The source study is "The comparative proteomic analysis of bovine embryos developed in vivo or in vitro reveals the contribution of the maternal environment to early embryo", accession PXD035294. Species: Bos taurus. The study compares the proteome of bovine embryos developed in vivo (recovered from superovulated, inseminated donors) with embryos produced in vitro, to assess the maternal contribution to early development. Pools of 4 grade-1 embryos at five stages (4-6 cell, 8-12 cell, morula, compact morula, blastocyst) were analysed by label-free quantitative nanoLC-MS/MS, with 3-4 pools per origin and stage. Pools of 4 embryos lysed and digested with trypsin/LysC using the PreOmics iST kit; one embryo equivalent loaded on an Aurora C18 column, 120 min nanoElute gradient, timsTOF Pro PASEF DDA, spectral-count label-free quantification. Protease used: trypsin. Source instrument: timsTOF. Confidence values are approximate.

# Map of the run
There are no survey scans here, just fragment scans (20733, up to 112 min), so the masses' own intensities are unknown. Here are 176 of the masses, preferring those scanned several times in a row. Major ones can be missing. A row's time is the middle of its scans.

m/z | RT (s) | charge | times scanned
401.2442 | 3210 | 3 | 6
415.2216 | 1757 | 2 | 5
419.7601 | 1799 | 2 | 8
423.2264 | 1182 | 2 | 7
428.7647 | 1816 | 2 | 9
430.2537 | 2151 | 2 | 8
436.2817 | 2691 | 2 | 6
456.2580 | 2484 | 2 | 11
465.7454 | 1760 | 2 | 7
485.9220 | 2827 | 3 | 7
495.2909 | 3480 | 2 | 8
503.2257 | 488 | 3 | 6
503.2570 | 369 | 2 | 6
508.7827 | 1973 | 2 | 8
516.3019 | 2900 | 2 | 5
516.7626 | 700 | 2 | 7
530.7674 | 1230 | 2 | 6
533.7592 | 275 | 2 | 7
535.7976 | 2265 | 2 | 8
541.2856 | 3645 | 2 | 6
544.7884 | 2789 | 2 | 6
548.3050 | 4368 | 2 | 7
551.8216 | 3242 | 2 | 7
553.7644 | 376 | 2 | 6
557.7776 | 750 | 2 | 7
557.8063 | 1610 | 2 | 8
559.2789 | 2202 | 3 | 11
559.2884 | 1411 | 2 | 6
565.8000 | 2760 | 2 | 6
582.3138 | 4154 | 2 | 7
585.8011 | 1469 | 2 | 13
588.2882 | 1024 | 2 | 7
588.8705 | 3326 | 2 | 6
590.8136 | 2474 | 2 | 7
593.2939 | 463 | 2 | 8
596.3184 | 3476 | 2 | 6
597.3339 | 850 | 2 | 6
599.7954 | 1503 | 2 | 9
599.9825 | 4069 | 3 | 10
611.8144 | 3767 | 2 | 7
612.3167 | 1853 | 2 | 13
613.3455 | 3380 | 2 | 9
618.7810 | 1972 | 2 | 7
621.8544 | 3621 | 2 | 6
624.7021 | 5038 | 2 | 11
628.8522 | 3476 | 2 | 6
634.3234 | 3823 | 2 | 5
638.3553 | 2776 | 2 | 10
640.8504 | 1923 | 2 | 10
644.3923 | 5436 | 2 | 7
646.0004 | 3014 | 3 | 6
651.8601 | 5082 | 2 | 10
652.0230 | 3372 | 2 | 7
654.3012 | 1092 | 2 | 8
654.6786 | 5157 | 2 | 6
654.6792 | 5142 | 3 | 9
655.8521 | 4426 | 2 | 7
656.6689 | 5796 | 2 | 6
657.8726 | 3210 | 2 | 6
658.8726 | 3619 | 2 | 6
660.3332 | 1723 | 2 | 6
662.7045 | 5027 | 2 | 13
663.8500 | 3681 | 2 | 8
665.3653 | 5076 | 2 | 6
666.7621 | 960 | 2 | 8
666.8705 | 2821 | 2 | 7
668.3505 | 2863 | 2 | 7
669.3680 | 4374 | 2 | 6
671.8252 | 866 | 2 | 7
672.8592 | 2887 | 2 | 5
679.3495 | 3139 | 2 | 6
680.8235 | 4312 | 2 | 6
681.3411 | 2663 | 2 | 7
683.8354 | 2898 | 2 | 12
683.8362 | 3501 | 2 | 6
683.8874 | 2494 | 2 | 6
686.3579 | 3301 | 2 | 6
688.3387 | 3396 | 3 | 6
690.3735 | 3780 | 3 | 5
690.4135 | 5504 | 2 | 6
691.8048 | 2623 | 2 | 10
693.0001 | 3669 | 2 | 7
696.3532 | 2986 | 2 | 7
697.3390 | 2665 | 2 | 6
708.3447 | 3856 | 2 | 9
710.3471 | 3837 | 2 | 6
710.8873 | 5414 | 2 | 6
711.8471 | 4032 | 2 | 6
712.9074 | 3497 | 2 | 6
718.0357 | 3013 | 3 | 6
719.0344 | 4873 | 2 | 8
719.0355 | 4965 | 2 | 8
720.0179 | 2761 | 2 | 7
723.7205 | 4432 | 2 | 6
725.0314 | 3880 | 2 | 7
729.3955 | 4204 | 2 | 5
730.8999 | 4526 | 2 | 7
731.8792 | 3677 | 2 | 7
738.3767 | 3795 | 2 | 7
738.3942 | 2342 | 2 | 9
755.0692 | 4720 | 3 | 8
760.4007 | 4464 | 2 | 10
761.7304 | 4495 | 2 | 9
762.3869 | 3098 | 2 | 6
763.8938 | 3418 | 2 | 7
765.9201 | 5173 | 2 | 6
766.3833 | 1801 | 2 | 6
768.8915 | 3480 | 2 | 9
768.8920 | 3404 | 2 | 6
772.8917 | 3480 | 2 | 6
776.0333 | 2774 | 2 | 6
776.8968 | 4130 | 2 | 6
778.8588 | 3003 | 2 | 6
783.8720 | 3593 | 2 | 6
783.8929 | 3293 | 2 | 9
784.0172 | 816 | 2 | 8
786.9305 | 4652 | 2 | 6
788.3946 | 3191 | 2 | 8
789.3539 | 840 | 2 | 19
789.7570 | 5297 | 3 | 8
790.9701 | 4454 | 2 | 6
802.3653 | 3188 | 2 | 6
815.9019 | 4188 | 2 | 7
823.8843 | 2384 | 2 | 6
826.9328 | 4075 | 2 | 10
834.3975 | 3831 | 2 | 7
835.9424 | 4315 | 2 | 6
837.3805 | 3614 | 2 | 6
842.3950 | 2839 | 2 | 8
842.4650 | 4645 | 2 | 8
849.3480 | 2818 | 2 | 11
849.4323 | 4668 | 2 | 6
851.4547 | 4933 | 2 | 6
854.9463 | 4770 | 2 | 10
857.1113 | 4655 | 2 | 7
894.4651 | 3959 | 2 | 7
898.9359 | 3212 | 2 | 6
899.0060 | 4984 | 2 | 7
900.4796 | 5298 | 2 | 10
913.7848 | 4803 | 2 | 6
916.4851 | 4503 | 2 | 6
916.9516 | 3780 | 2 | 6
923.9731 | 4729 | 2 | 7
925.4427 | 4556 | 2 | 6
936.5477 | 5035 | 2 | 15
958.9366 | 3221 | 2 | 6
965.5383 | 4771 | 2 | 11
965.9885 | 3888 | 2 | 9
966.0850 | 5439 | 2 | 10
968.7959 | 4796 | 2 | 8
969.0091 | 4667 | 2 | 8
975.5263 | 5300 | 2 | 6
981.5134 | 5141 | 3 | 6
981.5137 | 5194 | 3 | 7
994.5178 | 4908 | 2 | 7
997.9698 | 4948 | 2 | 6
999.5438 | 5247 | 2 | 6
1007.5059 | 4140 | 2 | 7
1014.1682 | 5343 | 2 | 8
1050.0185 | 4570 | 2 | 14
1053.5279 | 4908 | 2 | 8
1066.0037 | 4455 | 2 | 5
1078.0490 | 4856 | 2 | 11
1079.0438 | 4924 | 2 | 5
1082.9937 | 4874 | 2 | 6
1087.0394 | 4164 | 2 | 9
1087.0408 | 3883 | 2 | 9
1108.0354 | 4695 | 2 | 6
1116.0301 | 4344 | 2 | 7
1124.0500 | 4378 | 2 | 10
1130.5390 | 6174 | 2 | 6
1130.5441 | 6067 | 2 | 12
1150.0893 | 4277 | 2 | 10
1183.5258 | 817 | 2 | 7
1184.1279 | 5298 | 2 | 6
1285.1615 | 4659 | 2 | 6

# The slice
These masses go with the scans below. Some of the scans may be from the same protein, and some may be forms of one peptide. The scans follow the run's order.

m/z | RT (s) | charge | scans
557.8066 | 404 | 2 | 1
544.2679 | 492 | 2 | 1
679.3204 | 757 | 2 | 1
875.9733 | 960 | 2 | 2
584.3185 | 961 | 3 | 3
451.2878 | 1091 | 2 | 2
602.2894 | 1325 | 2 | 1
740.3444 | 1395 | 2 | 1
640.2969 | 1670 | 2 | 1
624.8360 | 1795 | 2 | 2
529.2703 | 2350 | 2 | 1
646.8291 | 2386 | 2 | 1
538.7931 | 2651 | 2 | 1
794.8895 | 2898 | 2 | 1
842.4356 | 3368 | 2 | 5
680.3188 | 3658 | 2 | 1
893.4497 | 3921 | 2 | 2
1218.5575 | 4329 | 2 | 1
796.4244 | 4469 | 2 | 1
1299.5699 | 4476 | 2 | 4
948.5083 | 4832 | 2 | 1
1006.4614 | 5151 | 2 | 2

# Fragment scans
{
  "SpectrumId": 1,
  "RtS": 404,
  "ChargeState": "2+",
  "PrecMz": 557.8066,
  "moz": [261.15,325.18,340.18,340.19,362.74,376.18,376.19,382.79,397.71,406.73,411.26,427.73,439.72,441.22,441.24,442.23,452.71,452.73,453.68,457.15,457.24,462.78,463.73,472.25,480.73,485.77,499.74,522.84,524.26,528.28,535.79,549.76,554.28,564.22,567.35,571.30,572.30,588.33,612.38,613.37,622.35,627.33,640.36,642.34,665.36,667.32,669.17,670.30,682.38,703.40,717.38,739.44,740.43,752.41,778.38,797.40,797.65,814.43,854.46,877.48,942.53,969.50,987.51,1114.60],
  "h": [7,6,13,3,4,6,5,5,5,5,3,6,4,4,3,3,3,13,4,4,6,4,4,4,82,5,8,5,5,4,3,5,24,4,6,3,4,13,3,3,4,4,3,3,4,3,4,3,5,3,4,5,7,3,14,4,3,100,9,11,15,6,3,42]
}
Proposed sequence: TAKPEIVDNK
Match confidence: 99%
Lower-ranked matches: -
From: Filamin B (FLNB, E1BKX7)
Ion assignments:
  261.15 y2
  376.18 y3
  427.73 b8++
  442.23 IVDN internal
  457.24 y4-H2O
  554.28 PEIVD internal
  571.30 y5-NH3
  588.33 y5
  622.35 b6-H2O
  640.36 b6
  717.38 y6
  739.44 b7
  797.40 y7-NH3
  814.43 y7
  854.46 b8
  942.53 y8
  1114.60 prec

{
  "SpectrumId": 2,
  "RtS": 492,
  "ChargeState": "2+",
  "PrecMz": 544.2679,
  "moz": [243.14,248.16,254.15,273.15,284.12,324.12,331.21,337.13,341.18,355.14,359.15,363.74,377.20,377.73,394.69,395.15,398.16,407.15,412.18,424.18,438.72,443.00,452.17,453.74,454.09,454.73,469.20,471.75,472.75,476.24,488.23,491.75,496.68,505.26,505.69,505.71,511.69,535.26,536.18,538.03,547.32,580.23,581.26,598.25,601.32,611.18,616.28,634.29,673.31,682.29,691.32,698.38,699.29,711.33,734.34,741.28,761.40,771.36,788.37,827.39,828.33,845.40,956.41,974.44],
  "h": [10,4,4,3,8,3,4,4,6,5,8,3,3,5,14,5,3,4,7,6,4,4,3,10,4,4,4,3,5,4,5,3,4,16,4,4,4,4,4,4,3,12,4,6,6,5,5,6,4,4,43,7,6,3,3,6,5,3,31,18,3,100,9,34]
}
Proposed sequence: LEGPGEQETK
Match confidence: 99%
Lower-ranked matches: -
From: Solute carrier family 29 member 1 (SLC29A1, F6PZI3)
Ion assignments:
  243.14 b2
  248.16 y2
  284.12 EGP internal
  359.15 QET internal
  377.20 y3
  394.69 y7++
  488.23 y4-NH3
  505.26 y4
  535.26 prec-H2O++
  616.28 y5-H2O
  634.29 y5
  673.31 y6-H2O
  691.32 y6
  711.33 b7
  771.36 y7-NH3
  788.37 y7
  827.39 y8-H2O
  845.40 y8
  956.41 y9-H2O
  974.44 y9

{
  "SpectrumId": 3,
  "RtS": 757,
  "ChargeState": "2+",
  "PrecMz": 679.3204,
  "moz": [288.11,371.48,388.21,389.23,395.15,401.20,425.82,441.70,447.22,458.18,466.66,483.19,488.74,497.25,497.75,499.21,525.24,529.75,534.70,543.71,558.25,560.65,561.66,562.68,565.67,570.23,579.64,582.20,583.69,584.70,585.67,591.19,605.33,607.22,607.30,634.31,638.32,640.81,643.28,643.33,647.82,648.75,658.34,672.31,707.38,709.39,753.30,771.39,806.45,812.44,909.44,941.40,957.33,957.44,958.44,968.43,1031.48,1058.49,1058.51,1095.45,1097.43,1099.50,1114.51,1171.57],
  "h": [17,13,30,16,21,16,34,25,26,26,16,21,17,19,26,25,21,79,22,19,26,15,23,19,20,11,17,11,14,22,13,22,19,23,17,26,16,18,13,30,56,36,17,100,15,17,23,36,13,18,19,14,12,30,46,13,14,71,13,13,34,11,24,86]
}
Proposed sequence: GEITGEVHM(ox)PSGK
Match confidence: 99%
Lower-ranked matches: -
From: Filamin B (FLNB, E1BKX7)
Ion assignments:
  388.21 y4
  401.20 b4
  441.70 y8-H2O++
  497.75 y10-CH4SO++
  525.24 b10-H2O++
  529.75 y10++
  672.31 y6
  707.38 y7-CH4SO
  771.39 y7
  957.44 y9
  1058.49 y10
  1171.57 y11

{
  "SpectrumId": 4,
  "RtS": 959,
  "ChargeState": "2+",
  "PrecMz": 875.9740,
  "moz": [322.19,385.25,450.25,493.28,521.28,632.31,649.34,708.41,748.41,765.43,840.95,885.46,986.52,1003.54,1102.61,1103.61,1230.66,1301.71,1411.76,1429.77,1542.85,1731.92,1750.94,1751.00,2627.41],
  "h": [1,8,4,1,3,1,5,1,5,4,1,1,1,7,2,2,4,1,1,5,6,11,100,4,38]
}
Proposed sequence: AHLQAQVHTGSHVPLR
Match confidence: 99%
Lower-ranked matches: -
From: Zona pellucida sperm-binding protein 3 (ZP3, P48830)
Ion assignments:
  322.19 b3
  385.25 y3
  450.25 b4
  521.28 b5
  632.31 b6-NH3
  649.34 b6
  708.41 y6
  748.41 b7
  765.43 y7
  885.46 b8
  986.52 b9
  1003.54 y9
  1102.61 y10
  1103.61 y10 isotope
  1230.66 y11
  1301.71 y12
  1411.76 y13-H2O
  1429.77 y13
  1542.85 y14
  1750.94 prec

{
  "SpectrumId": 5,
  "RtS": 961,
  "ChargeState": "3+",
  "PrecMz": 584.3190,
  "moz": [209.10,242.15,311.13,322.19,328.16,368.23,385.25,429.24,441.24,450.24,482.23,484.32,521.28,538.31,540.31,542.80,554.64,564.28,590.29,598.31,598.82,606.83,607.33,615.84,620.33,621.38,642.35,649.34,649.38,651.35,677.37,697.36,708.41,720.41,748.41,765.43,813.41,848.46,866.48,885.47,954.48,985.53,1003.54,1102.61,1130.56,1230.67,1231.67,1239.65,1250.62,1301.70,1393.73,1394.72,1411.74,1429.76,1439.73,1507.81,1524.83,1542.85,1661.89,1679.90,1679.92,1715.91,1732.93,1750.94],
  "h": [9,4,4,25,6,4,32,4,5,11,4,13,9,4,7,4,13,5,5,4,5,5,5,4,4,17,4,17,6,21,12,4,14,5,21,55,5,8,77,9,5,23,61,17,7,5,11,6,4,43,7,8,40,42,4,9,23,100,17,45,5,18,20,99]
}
Same neutral mass as scan 4, at another charge and at about the same time. Recurring here: that scan's y6, y7, y9, y10, y11, y12, y13 and y14.
Proposed sequence: AHLQAQVHTGSHVPLR
Match confidence: 99%
Lower-ranked matches: -
From: Zona pellucida sperm-binding protein 3 (ZP3, P48830)
Ion assignments:
  209.10 b2
  322.19 b3
  328.16 QAQ internal
  368.23 y3-NH3
  385.25 y3
  441.24 LQAQ internal
  450.24 b4
  484.32 y4
  521.28 b5
  542.80 y10-H2O++
  606.83 y11-H2O++
  607.33 y11-NH3++
  615.84 y11++
  621.38 y5
  642.35 y12-H2O++
  649.34 b6
  651.35 y12++
  708.41 y6
  720.41 a7
  748.41 b7
  765.43 y7
  848.46 y8-H2O
  866.48 y8
  885.47 b8
  985.53 y9-H2O
  1003.54 y9
  1102.61 y10
  1130.56 b11
  1230.67 y11
  1301.70 y12
  1411.74 y13-H2O
  1429.76 y13
  1524.83 y14-H2O
  1542.85 y14
  1661.89 y15-H2O
  1679.90 y15
  1750.94 prec

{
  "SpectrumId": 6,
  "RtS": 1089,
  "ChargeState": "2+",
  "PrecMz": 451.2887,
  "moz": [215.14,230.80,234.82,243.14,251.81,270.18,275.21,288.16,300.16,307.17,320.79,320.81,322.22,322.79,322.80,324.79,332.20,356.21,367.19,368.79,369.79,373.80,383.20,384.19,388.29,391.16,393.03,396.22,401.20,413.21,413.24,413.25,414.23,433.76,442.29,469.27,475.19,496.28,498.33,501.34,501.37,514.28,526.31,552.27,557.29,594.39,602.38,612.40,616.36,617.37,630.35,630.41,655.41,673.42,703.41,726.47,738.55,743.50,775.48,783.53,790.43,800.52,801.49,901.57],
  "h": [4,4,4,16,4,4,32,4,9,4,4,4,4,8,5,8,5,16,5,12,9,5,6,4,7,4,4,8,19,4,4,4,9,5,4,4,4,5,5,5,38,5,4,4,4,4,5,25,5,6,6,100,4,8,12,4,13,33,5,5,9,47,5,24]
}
Proposed sequence: TGIEIIKK
Match confidence: 99%
Lower-ranked matches: -
From: 60 kDa heat shock protein, mitochondrial (HSPD1, P31081)
Ion assignments:
  275.21 y2
  388.29 y3
  401.20 b4
  413.24 GIEI internal
  442.29 prec-H2O++
  496.28 b5-H2O
  501.37 y4
  514.28 b5
  612.40 y5-H2O
  630.41 y5
  726.47 y6-NH3
  743.50 y6
  800.52 y7
  901.57 prec

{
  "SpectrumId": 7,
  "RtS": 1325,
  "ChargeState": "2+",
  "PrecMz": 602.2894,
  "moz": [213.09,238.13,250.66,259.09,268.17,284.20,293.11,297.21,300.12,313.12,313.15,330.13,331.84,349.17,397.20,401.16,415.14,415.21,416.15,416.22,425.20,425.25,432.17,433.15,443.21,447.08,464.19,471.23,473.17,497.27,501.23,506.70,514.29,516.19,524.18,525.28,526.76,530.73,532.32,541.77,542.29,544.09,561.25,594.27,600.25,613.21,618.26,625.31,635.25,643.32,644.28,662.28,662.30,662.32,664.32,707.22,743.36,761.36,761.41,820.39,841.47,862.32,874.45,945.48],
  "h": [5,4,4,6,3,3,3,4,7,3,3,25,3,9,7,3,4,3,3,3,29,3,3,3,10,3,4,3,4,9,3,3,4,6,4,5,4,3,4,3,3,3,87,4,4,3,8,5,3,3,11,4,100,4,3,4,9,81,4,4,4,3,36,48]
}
Proposed sequence: EEALVTPDSDK
Match confidence: 99%
Lower-ranked matches: -
From: Filamin B (FLNB, E1BKX7)
Ion assignments:
  213.09 PD internal
  259.09 b2
  284.20 ALV internal
  330.13 b3
  349.17 y3
  401.16 TPDS internal
  415.14 PDSD internal
  425.20 b4-H2O
  443.21 b4
  464.19 y4
  561.25 y5
  625.31 b6-H2O
  643.32 b6
  644.28 y6-H2O
  662.30 y6
  743.36 y7-H2O
  761.36 y7
  874.45 y8
  945.48 y9

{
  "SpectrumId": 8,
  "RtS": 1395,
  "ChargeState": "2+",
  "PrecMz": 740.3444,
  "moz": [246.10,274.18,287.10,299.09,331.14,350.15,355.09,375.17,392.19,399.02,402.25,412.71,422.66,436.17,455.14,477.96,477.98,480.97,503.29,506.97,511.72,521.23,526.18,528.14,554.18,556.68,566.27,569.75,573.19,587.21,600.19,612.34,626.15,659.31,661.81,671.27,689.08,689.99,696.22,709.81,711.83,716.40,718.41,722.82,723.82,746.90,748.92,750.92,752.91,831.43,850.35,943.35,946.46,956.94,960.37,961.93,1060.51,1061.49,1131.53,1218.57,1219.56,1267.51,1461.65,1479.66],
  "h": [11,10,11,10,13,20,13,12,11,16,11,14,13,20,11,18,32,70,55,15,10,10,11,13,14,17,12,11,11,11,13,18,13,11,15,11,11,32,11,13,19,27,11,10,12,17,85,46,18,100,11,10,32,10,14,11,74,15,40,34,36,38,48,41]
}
Proposed sequence: FNSANDDNVTQVR
Match confidence: 99%
Lower-ranked matches: -
From: Catalase (CAT, P00432)
Ion assignments:
  274.18 y2
  331.14 b3-H2O
  402.25 y3
  503.29 y4
  566.27 y10++
  716.40 y6
  831.43 y7
  946.46 y8
  960.37 b9-NH3
  1060.51 y9
  1131.53 y10
  1218.57 y11

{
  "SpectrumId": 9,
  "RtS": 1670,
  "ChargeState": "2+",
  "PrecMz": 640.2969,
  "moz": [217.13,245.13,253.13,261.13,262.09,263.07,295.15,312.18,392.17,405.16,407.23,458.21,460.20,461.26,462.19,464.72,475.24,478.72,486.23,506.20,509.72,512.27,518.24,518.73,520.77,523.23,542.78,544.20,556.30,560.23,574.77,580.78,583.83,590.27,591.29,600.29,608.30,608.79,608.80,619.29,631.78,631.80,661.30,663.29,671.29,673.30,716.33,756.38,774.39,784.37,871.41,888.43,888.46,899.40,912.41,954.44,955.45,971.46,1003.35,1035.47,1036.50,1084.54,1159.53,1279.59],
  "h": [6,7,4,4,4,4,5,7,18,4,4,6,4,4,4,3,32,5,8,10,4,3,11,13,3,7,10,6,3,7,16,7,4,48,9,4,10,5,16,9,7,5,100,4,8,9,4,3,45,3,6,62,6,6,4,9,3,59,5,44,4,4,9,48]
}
Proposed sequence: MIM(ox)NLADYHR
Match confidence: 99%
Lower-ranked matches: -
From: KH domain containing 3 like, subcortical maternal complex member (KHDC3L, E1BPE9)
Ion assignments:
  217.13 a2
  245.13 b2
  261.13 IM(ox) internal
  262.09 M(ox)N internal
  312.18 y2
  392.17 b3
  458.21 y3-NH3
  475.24 y3
  486.23 y8-CH4SO++
  509.72 y8-NH3++
  518.24 y8++
  518.73 y8++ isotope
  542.78 y9-CH4SO++
  574.77 y9++
  590.27 y4
  591.29 a5
  608.30 prec-CH4SO++
  619.29 b5
  631.78 prec-NH3++
  661.30 y5
  673.30 b6-NH3
  756.38 y6-H2O
  774.39 y6
  871.41 y7-NH3
  888.43 y7
  971.46 y8-CH4SO
  1035.47 y8
  1279.59 prec

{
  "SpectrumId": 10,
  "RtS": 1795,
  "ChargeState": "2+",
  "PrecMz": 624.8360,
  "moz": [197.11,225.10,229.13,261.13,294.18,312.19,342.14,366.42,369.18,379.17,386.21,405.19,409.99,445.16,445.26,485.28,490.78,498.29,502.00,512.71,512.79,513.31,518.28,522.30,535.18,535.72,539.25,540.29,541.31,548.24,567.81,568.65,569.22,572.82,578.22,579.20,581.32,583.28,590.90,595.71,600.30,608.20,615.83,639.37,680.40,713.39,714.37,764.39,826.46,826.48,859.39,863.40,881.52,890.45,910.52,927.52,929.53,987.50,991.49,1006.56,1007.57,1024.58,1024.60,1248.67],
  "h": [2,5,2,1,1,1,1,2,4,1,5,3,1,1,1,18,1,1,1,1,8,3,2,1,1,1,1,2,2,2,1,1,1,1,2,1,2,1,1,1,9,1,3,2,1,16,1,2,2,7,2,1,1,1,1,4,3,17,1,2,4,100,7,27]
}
Proposed sequence: SHPTILDVPNR
Match confidence: 99%
Lower-ranked matches: -
From: Putative helicase MOV-10 (MOV10, Q0V8H6)
Ion assignments:
  197.11 a2
  225.10 b2
  312.19 PTI internal
  369.18 y3-NH3
  386.21 y3
  405.19 b4-H2O
  485.28 y4
  512.79 y9++
  581.32 y10++
  583.28 y5-NH3
  600.30 y5
  615.83 prec-H2O++
  713.39 y6
  764.39 b7
  826.48 y7
  910.52 y8-NH3
  927.52 y8
  1006.56 y9-H2O
  1007.57 y9-NH3
  1024.58 y9
  1248.67 prec

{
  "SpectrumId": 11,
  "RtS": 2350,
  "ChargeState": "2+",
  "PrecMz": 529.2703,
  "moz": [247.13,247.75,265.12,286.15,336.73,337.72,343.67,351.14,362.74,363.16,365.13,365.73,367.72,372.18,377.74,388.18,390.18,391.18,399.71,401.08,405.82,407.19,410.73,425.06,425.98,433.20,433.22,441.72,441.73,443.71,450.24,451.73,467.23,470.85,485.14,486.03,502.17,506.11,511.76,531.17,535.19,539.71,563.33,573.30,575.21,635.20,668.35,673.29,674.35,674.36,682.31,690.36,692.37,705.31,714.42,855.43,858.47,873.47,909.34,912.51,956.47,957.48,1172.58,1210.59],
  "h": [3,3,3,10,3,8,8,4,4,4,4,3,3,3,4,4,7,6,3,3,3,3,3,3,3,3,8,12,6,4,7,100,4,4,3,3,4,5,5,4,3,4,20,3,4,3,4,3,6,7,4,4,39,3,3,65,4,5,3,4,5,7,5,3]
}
Proposed sequence: TTYEIFQR
Match confidence: 99%
Lower-ranked matches: -
From: Long-chain-fatty-acid--CoA ligase (ACSL5, A0AAA9U1A1)
Ion assignments:
  286.15 y2-NH3
  433.22 y3-NH3
  450.24 y3
  563.33 y4
  674.36 y5-H2O
  692.37 y5
  855.43 y6
  956.47 y7
  957.48 y7 isotope

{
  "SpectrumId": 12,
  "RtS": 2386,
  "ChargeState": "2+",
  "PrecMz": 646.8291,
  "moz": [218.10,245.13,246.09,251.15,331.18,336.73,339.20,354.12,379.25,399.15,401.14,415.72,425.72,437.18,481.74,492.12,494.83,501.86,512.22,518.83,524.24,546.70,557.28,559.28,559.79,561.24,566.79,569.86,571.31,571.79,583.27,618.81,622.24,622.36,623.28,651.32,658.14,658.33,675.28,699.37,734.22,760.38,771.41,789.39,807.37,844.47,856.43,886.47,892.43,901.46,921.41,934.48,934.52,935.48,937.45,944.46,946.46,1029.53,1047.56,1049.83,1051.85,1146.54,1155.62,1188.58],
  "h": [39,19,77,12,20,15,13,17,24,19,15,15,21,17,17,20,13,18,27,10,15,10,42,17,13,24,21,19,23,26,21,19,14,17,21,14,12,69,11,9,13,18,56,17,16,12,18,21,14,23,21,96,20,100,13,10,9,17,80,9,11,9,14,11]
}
Proposed sequence: NMIYITC(cam)HLK
Match confidence: 99%
Lower-ranked matches: -
From: Zona pellucida sperm-binding protein 3 (ZP3, P48830)
Ion assignments:
  218.10 a2
  246.09 b2
  331.18 a3
  557.28 y4
  658.33 y5
  771.41 y6
  934.48 y7
  935.48 y7 isotope
  1047.56 y8
  1146.54 b9

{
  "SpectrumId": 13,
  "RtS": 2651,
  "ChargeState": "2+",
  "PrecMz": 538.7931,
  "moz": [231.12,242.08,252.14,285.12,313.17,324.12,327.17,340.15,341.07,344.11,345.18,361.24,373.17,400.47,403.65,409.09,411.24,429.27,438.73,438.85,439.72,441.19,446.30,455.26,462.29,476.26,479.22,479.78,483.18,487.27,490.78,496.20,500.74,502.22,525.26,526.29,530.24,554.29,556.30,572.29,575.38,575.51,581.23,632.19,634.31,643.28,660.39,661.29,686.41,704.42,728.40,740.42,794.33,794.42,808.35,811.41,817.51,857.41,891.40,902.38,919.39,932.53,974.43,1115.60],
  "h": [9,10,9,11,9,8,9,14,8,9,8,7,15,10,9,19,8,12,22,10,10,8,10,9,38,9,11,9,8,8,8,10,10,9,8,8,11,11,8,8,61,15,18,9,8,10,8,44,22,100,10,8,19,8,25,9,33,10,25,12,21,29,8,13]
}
Proposed sequence: GSDLEITLTK
Match confidence: 99%
Lower-ranked matches: -
From: Isoleucine--tRNA ligase, cytoplasmic (IARS1, A0AAA9TK25)
Ion assignments:
  242.08 b3-H2O
  345.18 a4
  361.24 y3
  373.17 b4
  462.29 y4
  502.22 b5
  575.38 y5
  686.41 y6-H2O
  704.42 y6
  811.41 b8-H2O
  817.51 y7
  932.53 y8

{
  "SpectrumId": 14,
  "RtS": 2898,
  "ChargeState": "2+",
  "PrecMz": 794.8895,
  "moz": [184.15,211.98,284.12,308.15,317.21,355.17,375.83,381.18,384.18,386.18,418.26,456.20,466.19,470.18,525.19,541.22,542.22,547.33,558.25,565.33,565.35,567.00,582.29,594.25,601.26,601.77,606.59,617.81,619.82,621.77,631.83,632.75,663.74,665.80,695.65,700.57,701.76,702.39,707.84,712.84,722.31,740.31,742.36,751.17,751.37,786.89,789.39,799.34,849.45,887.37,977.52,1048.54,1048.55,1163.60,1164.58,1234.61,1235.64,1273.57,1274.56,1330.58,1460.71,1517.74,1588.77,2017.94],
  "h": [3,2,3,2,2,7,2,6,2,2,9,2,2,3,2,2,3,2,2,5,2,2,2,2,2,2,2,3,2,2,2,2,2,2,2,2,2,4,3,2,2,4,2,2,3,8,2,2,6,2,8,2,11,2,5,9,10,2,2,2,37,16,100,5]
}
Proposed sequence: AGPEADAQFHFTGIK
Match confidence: 99%
Lower-ranked matches: -
From: ATP synthase F(0) complex subunit k, mitochondrial (ATP5MK, Q3ZBI7)
Ion assignments:
  284.12 GPE internal
  317.21 y3
  355.17 b4
  386.18 HFT internal
  418.26 y4
  541.22 b6
  547.33 y5-H2O
  565.33 y5
  582.29 y10++
  594.25 b7-H2O
  617.81 y11++
  702.39 y6
  712.84 b14-H2O++
  722.31 b8-H2O
  740.31 b8
  849.45 y7
  977.52 y8
  1048.55 y9
  1163.60 y10
  1234.61 y11
  1460.71 y13
  1517.74 y14
  1588.77 prec

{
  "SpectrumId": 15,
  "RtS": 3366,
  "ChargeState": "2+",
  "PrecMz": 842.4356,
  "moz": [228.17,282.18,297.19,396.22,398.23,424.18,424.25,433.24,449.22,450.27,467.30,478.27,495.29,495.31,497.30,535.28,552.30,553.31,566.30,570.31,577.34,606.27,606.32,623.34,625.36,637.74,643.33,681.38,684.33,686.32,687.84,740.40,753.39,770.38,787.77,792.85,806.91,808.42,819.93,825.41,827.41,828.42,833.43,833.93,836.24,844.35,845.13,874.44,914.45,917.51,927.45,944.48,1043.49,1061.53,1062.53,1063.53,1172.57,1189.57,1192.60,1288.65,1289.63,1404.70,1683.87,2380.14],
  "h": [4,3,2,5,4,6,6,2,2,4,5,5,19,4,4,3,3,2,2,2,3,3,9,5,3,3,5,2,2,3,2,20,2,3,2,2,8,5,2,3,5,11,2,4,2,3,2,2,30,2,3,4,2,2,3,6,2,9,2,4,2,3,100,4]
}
Proposed sequence: APLNVQFSSPGPGDAVK
Match confidence: 99%
Lower-ranked matches: -
From: Filamin B (FLNB, E1BKX7)
Ion assignments:
  282.18 b3
  396.22 b4
  424.18 PGPGD internal
  424.25 PLNV internal
  449.22 y10-NH3++
  467.30 a5
  478.27 b5-NH3
  495.29 b5
  606.32 b6-NH3
  623.34 b6
  643.33 y7
  740.40 y8
  753.39 b7-NH3
  806.91 y16++
  827.41 y9
  833.43 prec-H2O++
  833.93 prec-NH3++
  914.45 y10
  927.45 b9-NH3
  944.48 b9
  1043.49 y11-H2O
  1061.53 y11
  1172.57 y12-NH3
  1189.57 y12
  1288.65 y13
  1683.87 prec

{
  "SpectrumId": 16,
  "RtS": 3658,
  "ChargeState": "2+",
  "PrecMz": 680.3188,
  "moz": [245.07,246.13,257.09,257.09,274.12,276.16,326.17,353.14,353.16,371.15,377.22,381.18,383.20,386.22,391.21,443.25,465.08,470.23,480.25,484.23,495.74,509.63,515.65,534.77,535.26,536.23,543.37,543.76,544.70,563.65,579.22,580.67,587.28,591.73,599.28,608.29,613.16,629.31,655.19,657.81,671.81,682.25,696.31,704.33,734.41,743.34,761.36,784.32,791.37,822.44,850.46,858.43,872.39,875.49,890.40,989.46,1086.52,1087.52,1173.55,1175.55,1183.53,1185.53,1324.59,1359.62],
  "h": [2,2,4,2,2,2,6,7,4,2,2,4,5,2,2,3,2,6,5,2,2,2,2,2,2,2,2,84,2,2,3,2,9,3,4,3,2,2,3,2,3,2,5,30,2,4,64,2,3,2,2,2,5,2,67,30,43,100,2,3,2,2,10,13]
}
Proposed sequence: WSPVEGPTDICR
Match confidence: 99%
Lower-ranked matches: -
From: Zona pellucida sperm-binding protein 3 (ZP3, P48830)
Ion assignments:
  246.13 a2
  274.12 b2
  326.17 PVE internal
  353.16 b3-H2O
  371.15 GPTD internal
  381.18 y7++
  391.21 y3
  470.23 b4
  480.25 PVEGP internal
  534.77 y10-H2O++
  535.26 y10-NH3++
  543.76 y10++
  587.28 y11++
  599.28 b5
  671.81 prec-NH3++
  704.33 y6
  743.34 y7-H2O
  761.36 y7
  872.39 y8-H2O
  890.40 y8
  989.46 y9
  1086.52 y10
  1173.55 y11
  1185.53 b11
  1359.62 prec

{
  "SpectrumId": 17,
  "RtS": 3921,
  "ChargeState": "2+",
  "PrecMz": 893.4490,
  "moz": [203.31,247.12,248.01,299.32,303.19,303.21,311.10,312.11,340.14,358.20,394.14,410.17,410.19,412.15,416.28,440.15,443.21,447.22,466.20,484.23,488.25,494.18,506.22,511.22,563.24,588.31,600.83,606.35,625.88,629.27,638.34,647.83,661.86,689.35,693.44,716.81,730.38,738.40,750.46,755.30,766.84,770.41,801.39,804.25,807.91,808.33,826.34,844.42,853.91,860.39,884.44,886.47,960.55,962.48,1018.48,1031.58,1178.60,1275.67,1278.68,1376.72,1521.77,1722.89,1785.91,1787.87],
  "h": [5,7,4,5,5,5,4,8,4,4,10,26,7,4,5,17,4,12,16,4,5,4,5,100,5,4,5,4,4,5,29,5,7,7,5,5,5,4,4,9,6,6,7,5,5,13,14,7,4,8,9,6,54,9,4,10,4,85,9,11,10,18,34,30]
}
Proposed sequence: VM(ox)YTPM(ox)APGNYLIGVK
Match confidence: 99%
Lower-ranked matches: -
From: Filamin B (FLNB, E1BKX7)
Ion assignments:
  303.21 y3
  311.10 M(ox)Y internal
  394.14 M(ox)YT-H2O internal
  410.17 b3
  412.15 M(ox)YT internal
  416.28 y4
  447.22 b4-CH4SO
  511.22 b4
  638.34 y12++
  755.30 b6
  808.33 b7-H2O
  826.34 b7
  884.44 prec-H2O++
  960.55 y9
  1031.58 y10
  1178.60 y11
  1275.67 y12
  1376.72 y13
  1521.77 y14-H2O

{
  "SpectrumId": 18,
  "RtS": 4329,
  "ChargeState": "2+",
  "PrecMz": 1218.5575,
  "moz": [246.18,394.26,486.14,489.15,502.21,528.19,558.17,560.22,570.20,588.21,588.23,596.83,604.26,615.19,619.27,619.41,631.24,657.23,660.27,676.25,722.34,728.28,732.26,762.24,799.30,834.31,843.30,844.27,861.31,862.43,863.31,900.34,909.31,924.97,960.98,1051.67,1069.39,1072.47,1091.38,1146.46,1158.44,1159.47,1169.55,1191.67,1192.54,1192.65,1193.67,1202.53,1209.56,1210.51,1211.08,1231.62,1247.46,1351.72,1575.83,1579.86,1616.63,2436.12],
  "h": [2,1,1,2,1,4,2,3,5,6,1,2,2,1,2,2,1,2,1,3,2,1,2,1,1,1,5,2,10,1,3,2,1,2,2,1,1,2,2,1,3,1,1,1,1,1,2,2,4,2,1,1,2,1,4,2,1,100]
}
Proposed sequence: EEDDVSGEPEASPSADTTILFVK
Match confidence: 90%
Lower-ranked matches: -
From: Translocon-associated protein subunit alpha (SSR1, A6QLP7)
Ion assignments:
  246.18 y2
  489.15 b4
  560.22 a5
  570.20 b5-H2O
  588.21 b5
  619.41 y5
  657.23 b6-H2O
  732.26 b7
  843.30 b8-H2O
  861.31 b8
  924.97 y18++
  1069.39 b10-H2O
  1158.44 b11
  1191.67 y11
  1209.56 prec-H2O++
  1575.83 y15
  2436.12 prec

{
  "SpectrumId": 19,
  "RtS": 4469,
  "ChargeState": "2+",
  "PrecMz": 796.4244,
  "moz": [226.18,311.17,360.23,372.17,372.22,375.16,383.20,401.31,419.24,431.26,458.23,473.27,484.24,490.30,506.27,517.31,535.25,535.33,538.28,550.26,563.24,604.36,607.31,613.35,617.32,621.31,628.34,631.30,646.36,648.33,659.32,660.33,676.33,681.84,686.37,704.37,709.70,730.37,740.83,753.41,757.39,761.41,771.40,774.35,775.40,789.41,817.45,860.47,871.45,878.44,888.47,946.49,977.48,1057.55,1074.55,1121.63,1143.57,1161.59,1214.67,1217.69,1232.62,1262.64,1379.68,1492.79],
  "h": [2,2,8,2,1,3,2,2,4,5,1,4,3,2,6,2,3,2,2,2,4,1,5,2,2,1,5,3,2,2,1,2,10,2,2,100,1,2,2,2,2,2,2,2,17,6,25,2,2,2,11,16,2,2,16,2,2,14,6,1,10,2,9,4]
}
Proposed sequence: VLFASQEIPTSPFR
Match confidence: 99%
Lower-ranked matches: -
From: Filamin B (FLNB, E1BKX7)
Ion assignments:
  360.23 b3
  419.24 y3
  431.26 b4
  458.23 SQEI internal
  506.27 y4
  607.31 y5
  628.34 b6-H2O
  646.36 b6
  681.84 y12-NH3++
  686.37 y6-H2O
  704.37 y6
  757.39 b7-H2O
  775.40 b7
  817.45 y7
  871.45 b8-NH3
  888.47 b8
  946.49 y8
  1057.55 y9-NH3
  1074.55 y9
  1143.57 y10-H2O
  1161.59 y10
  1232.62 y11
  1379.68 y12
  1492.79 y13

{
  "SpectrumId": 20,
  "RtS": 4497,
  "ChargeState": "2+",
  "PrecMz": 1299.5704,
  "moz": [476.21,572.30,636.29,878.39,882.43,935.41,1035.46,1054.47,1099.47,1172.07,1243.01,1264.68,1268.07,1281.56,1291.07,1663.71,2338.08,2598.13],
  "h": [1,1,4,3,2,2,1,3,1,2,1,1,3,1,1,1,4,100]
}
Proposed sequence: IM(ox)QSSSEVGYDAM(diox)LGDFVNMVEK
Match confidence: 20%
Lower-ranked matches: IM(ox)QSSSEVGYDAMLGDFVNM(diox)VEK [15%]
The peaks do not settle the modification site.
From: 60 kDa heat shock protein, mitochondrial (HSPD1, P31081), if the peptide is right
Ion assignments (best match):
  476.21 b4
  878.39 b8
  935.41 b9
  1243.01 y22++
  1291.07 prec-NH3++
  1663.71 y14
  2598.13 prec

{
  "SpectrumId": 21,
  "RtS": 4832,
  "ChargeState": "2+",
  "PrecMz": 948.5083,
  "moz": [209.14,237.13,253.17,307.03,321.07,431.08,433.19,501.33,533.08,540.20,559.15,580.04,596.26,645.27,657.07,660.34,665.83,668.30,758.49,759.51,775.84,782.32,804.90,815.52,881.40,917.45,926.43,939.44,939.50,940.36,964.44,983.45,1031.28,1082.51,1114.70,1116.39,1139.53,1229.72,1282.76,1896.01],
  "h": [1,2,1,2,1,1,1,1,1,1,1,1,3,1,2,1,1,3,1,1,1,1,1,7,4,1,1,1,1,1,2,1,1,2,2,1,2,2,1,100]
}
Proposed sequence: HVTEEADVTVGPLIFLR
Match confidence: 90%
Lower-ranked matches: -
From: Zona pellucida sperm-binding protein 3 (ZP3, P48830)
Ion assignments:
  596.26 b5
  665.83 b13-H2O++
  758.49 y6
  782.32 b7
  804.90 b15++
  881.40 b8
  939.50 prec-H2O++
  964.44 b9-H2O
  1114.70 y10
  1229.72 y11
  1896.01 prec

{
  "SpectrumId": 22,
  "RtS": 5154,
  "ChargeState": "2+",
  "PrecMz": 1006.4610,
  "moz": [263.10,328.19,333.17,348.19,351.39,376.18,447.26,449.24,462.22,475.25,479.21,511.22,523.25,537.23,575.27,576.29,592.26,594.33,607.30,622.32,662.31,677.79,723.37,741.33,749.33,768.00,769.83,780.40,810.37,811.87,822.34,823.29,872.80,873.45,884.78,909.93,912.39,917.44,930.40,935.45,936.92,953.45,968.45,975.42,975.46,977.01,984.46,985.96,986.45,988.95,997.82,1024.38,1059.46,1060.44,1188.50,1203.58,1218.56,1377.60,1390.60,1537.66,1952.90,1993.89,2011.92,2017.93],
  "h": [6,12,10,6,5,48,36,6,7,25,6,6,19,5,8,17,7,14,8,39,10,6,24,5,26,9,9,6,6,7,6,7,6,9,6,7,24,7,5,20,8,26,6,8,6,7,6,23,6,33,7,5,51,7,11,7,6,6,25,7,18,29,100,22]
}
Proposed sequence: FDLVFTTEFYSAEEGEK
Match confidence: 99%
Lower-ranked matches: -
From: Retinoic acid receptor responder (Tazarotene induced) 1 (RARRES1, Q0P5D6)
Ion assignments:
  263.10 b2
  333.17 y3
  348.19 a3
  376.18 b3
  447.26 a4
  449.24 VFTT internal
  462.22 y4
  475.25 b4
  479.21 FTTE internal
  594.33 a5
  622.32 b5
  662.31 y6
  723.37 b6
  749.33 y7
  810.37 y14-NH3++
  912.39 y8
  935.45 b8-H2O
  953.45 b8
  1059.46 y9
  1188.50 y10
  1390.60 y12
  1537.66 y13
  2011.92 prec

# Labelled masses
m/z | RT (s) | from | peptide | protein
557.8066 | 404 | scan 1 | TAKPEIVDNK | FLNB
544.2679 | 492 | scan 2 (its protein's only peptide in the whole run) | LEGPGEQETK | SLC29A1 (rests on one peptide)
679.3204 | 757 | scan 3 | GEITGEVHM(ox)PSGK | FLNB
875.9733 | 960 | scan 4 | AHLQAQVHTGSHVPLR | ZP3
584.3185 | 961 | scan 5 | AHLQAQVHTGSHVPLR | ZP3
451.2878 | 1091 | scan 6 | TGIEIIKK | HSPD1
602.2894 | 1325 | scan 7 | EEALVTPDSDK | FLNB
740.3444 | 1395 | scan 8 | FNSANDDNVTQVR | CAT
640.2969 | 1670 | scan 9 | MIM(ox)NLADYHR | KHDC3L
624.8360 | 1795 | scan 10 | SHPTILDVPNR | MOV10
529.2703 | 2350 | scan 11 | TTYEIFQR | ACSL5
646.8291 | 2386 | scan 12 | NMIYITC(cam)HLK | ZP3
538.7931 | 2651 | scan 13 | GSDLEITLTK | IARS1
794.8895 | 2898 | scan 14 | AGPEADAQFHFTGIK | ATP5MK
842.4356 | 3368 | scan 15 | APLNVQFSSPGPGDAVK | FLNB
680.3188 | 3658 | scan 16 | WSPVEGPTDICR | ZP3
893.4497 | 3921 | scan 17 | VM(ox)YTPM(ox)APGNYLIGVK | FLNB
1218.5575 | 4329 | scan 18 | EEDDVSGEPEASPSADTTILFVK | SSR1
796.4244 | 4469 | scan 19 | VLFASQEIPTSPFR | FLNB
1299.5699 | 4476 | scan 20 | IM(ox)QSSSEVGYDAM(diox)LGDFVNMVEK (only a guess) | HSPD1, if the peptide is right
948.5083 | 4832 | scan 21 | HVTEEADVTVGPLIFLR | ZP3
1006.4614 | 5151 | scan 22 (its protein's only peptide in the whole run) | FDLVFTTEFYSAEEGEK | RARRES1 (rests on one peptide)

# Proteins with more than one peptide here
- Scans 1, 3, 7, 15, 17 and 19: 6 peptides of Filamin B (FLNB, E1BKX7). These scans cover residues 301-311, 823-836, 878-894, 1789-1811 and 2471-2486 of its 2633 residues.
- Scans 4, 5, 12, 16 and 21: 4 peptides of Zona pellucida sperm-binding protein 3 (ZP3, P48830). These scans cover residues 195-210, 275-284, 308-319 and 349-365 of its 421 residues.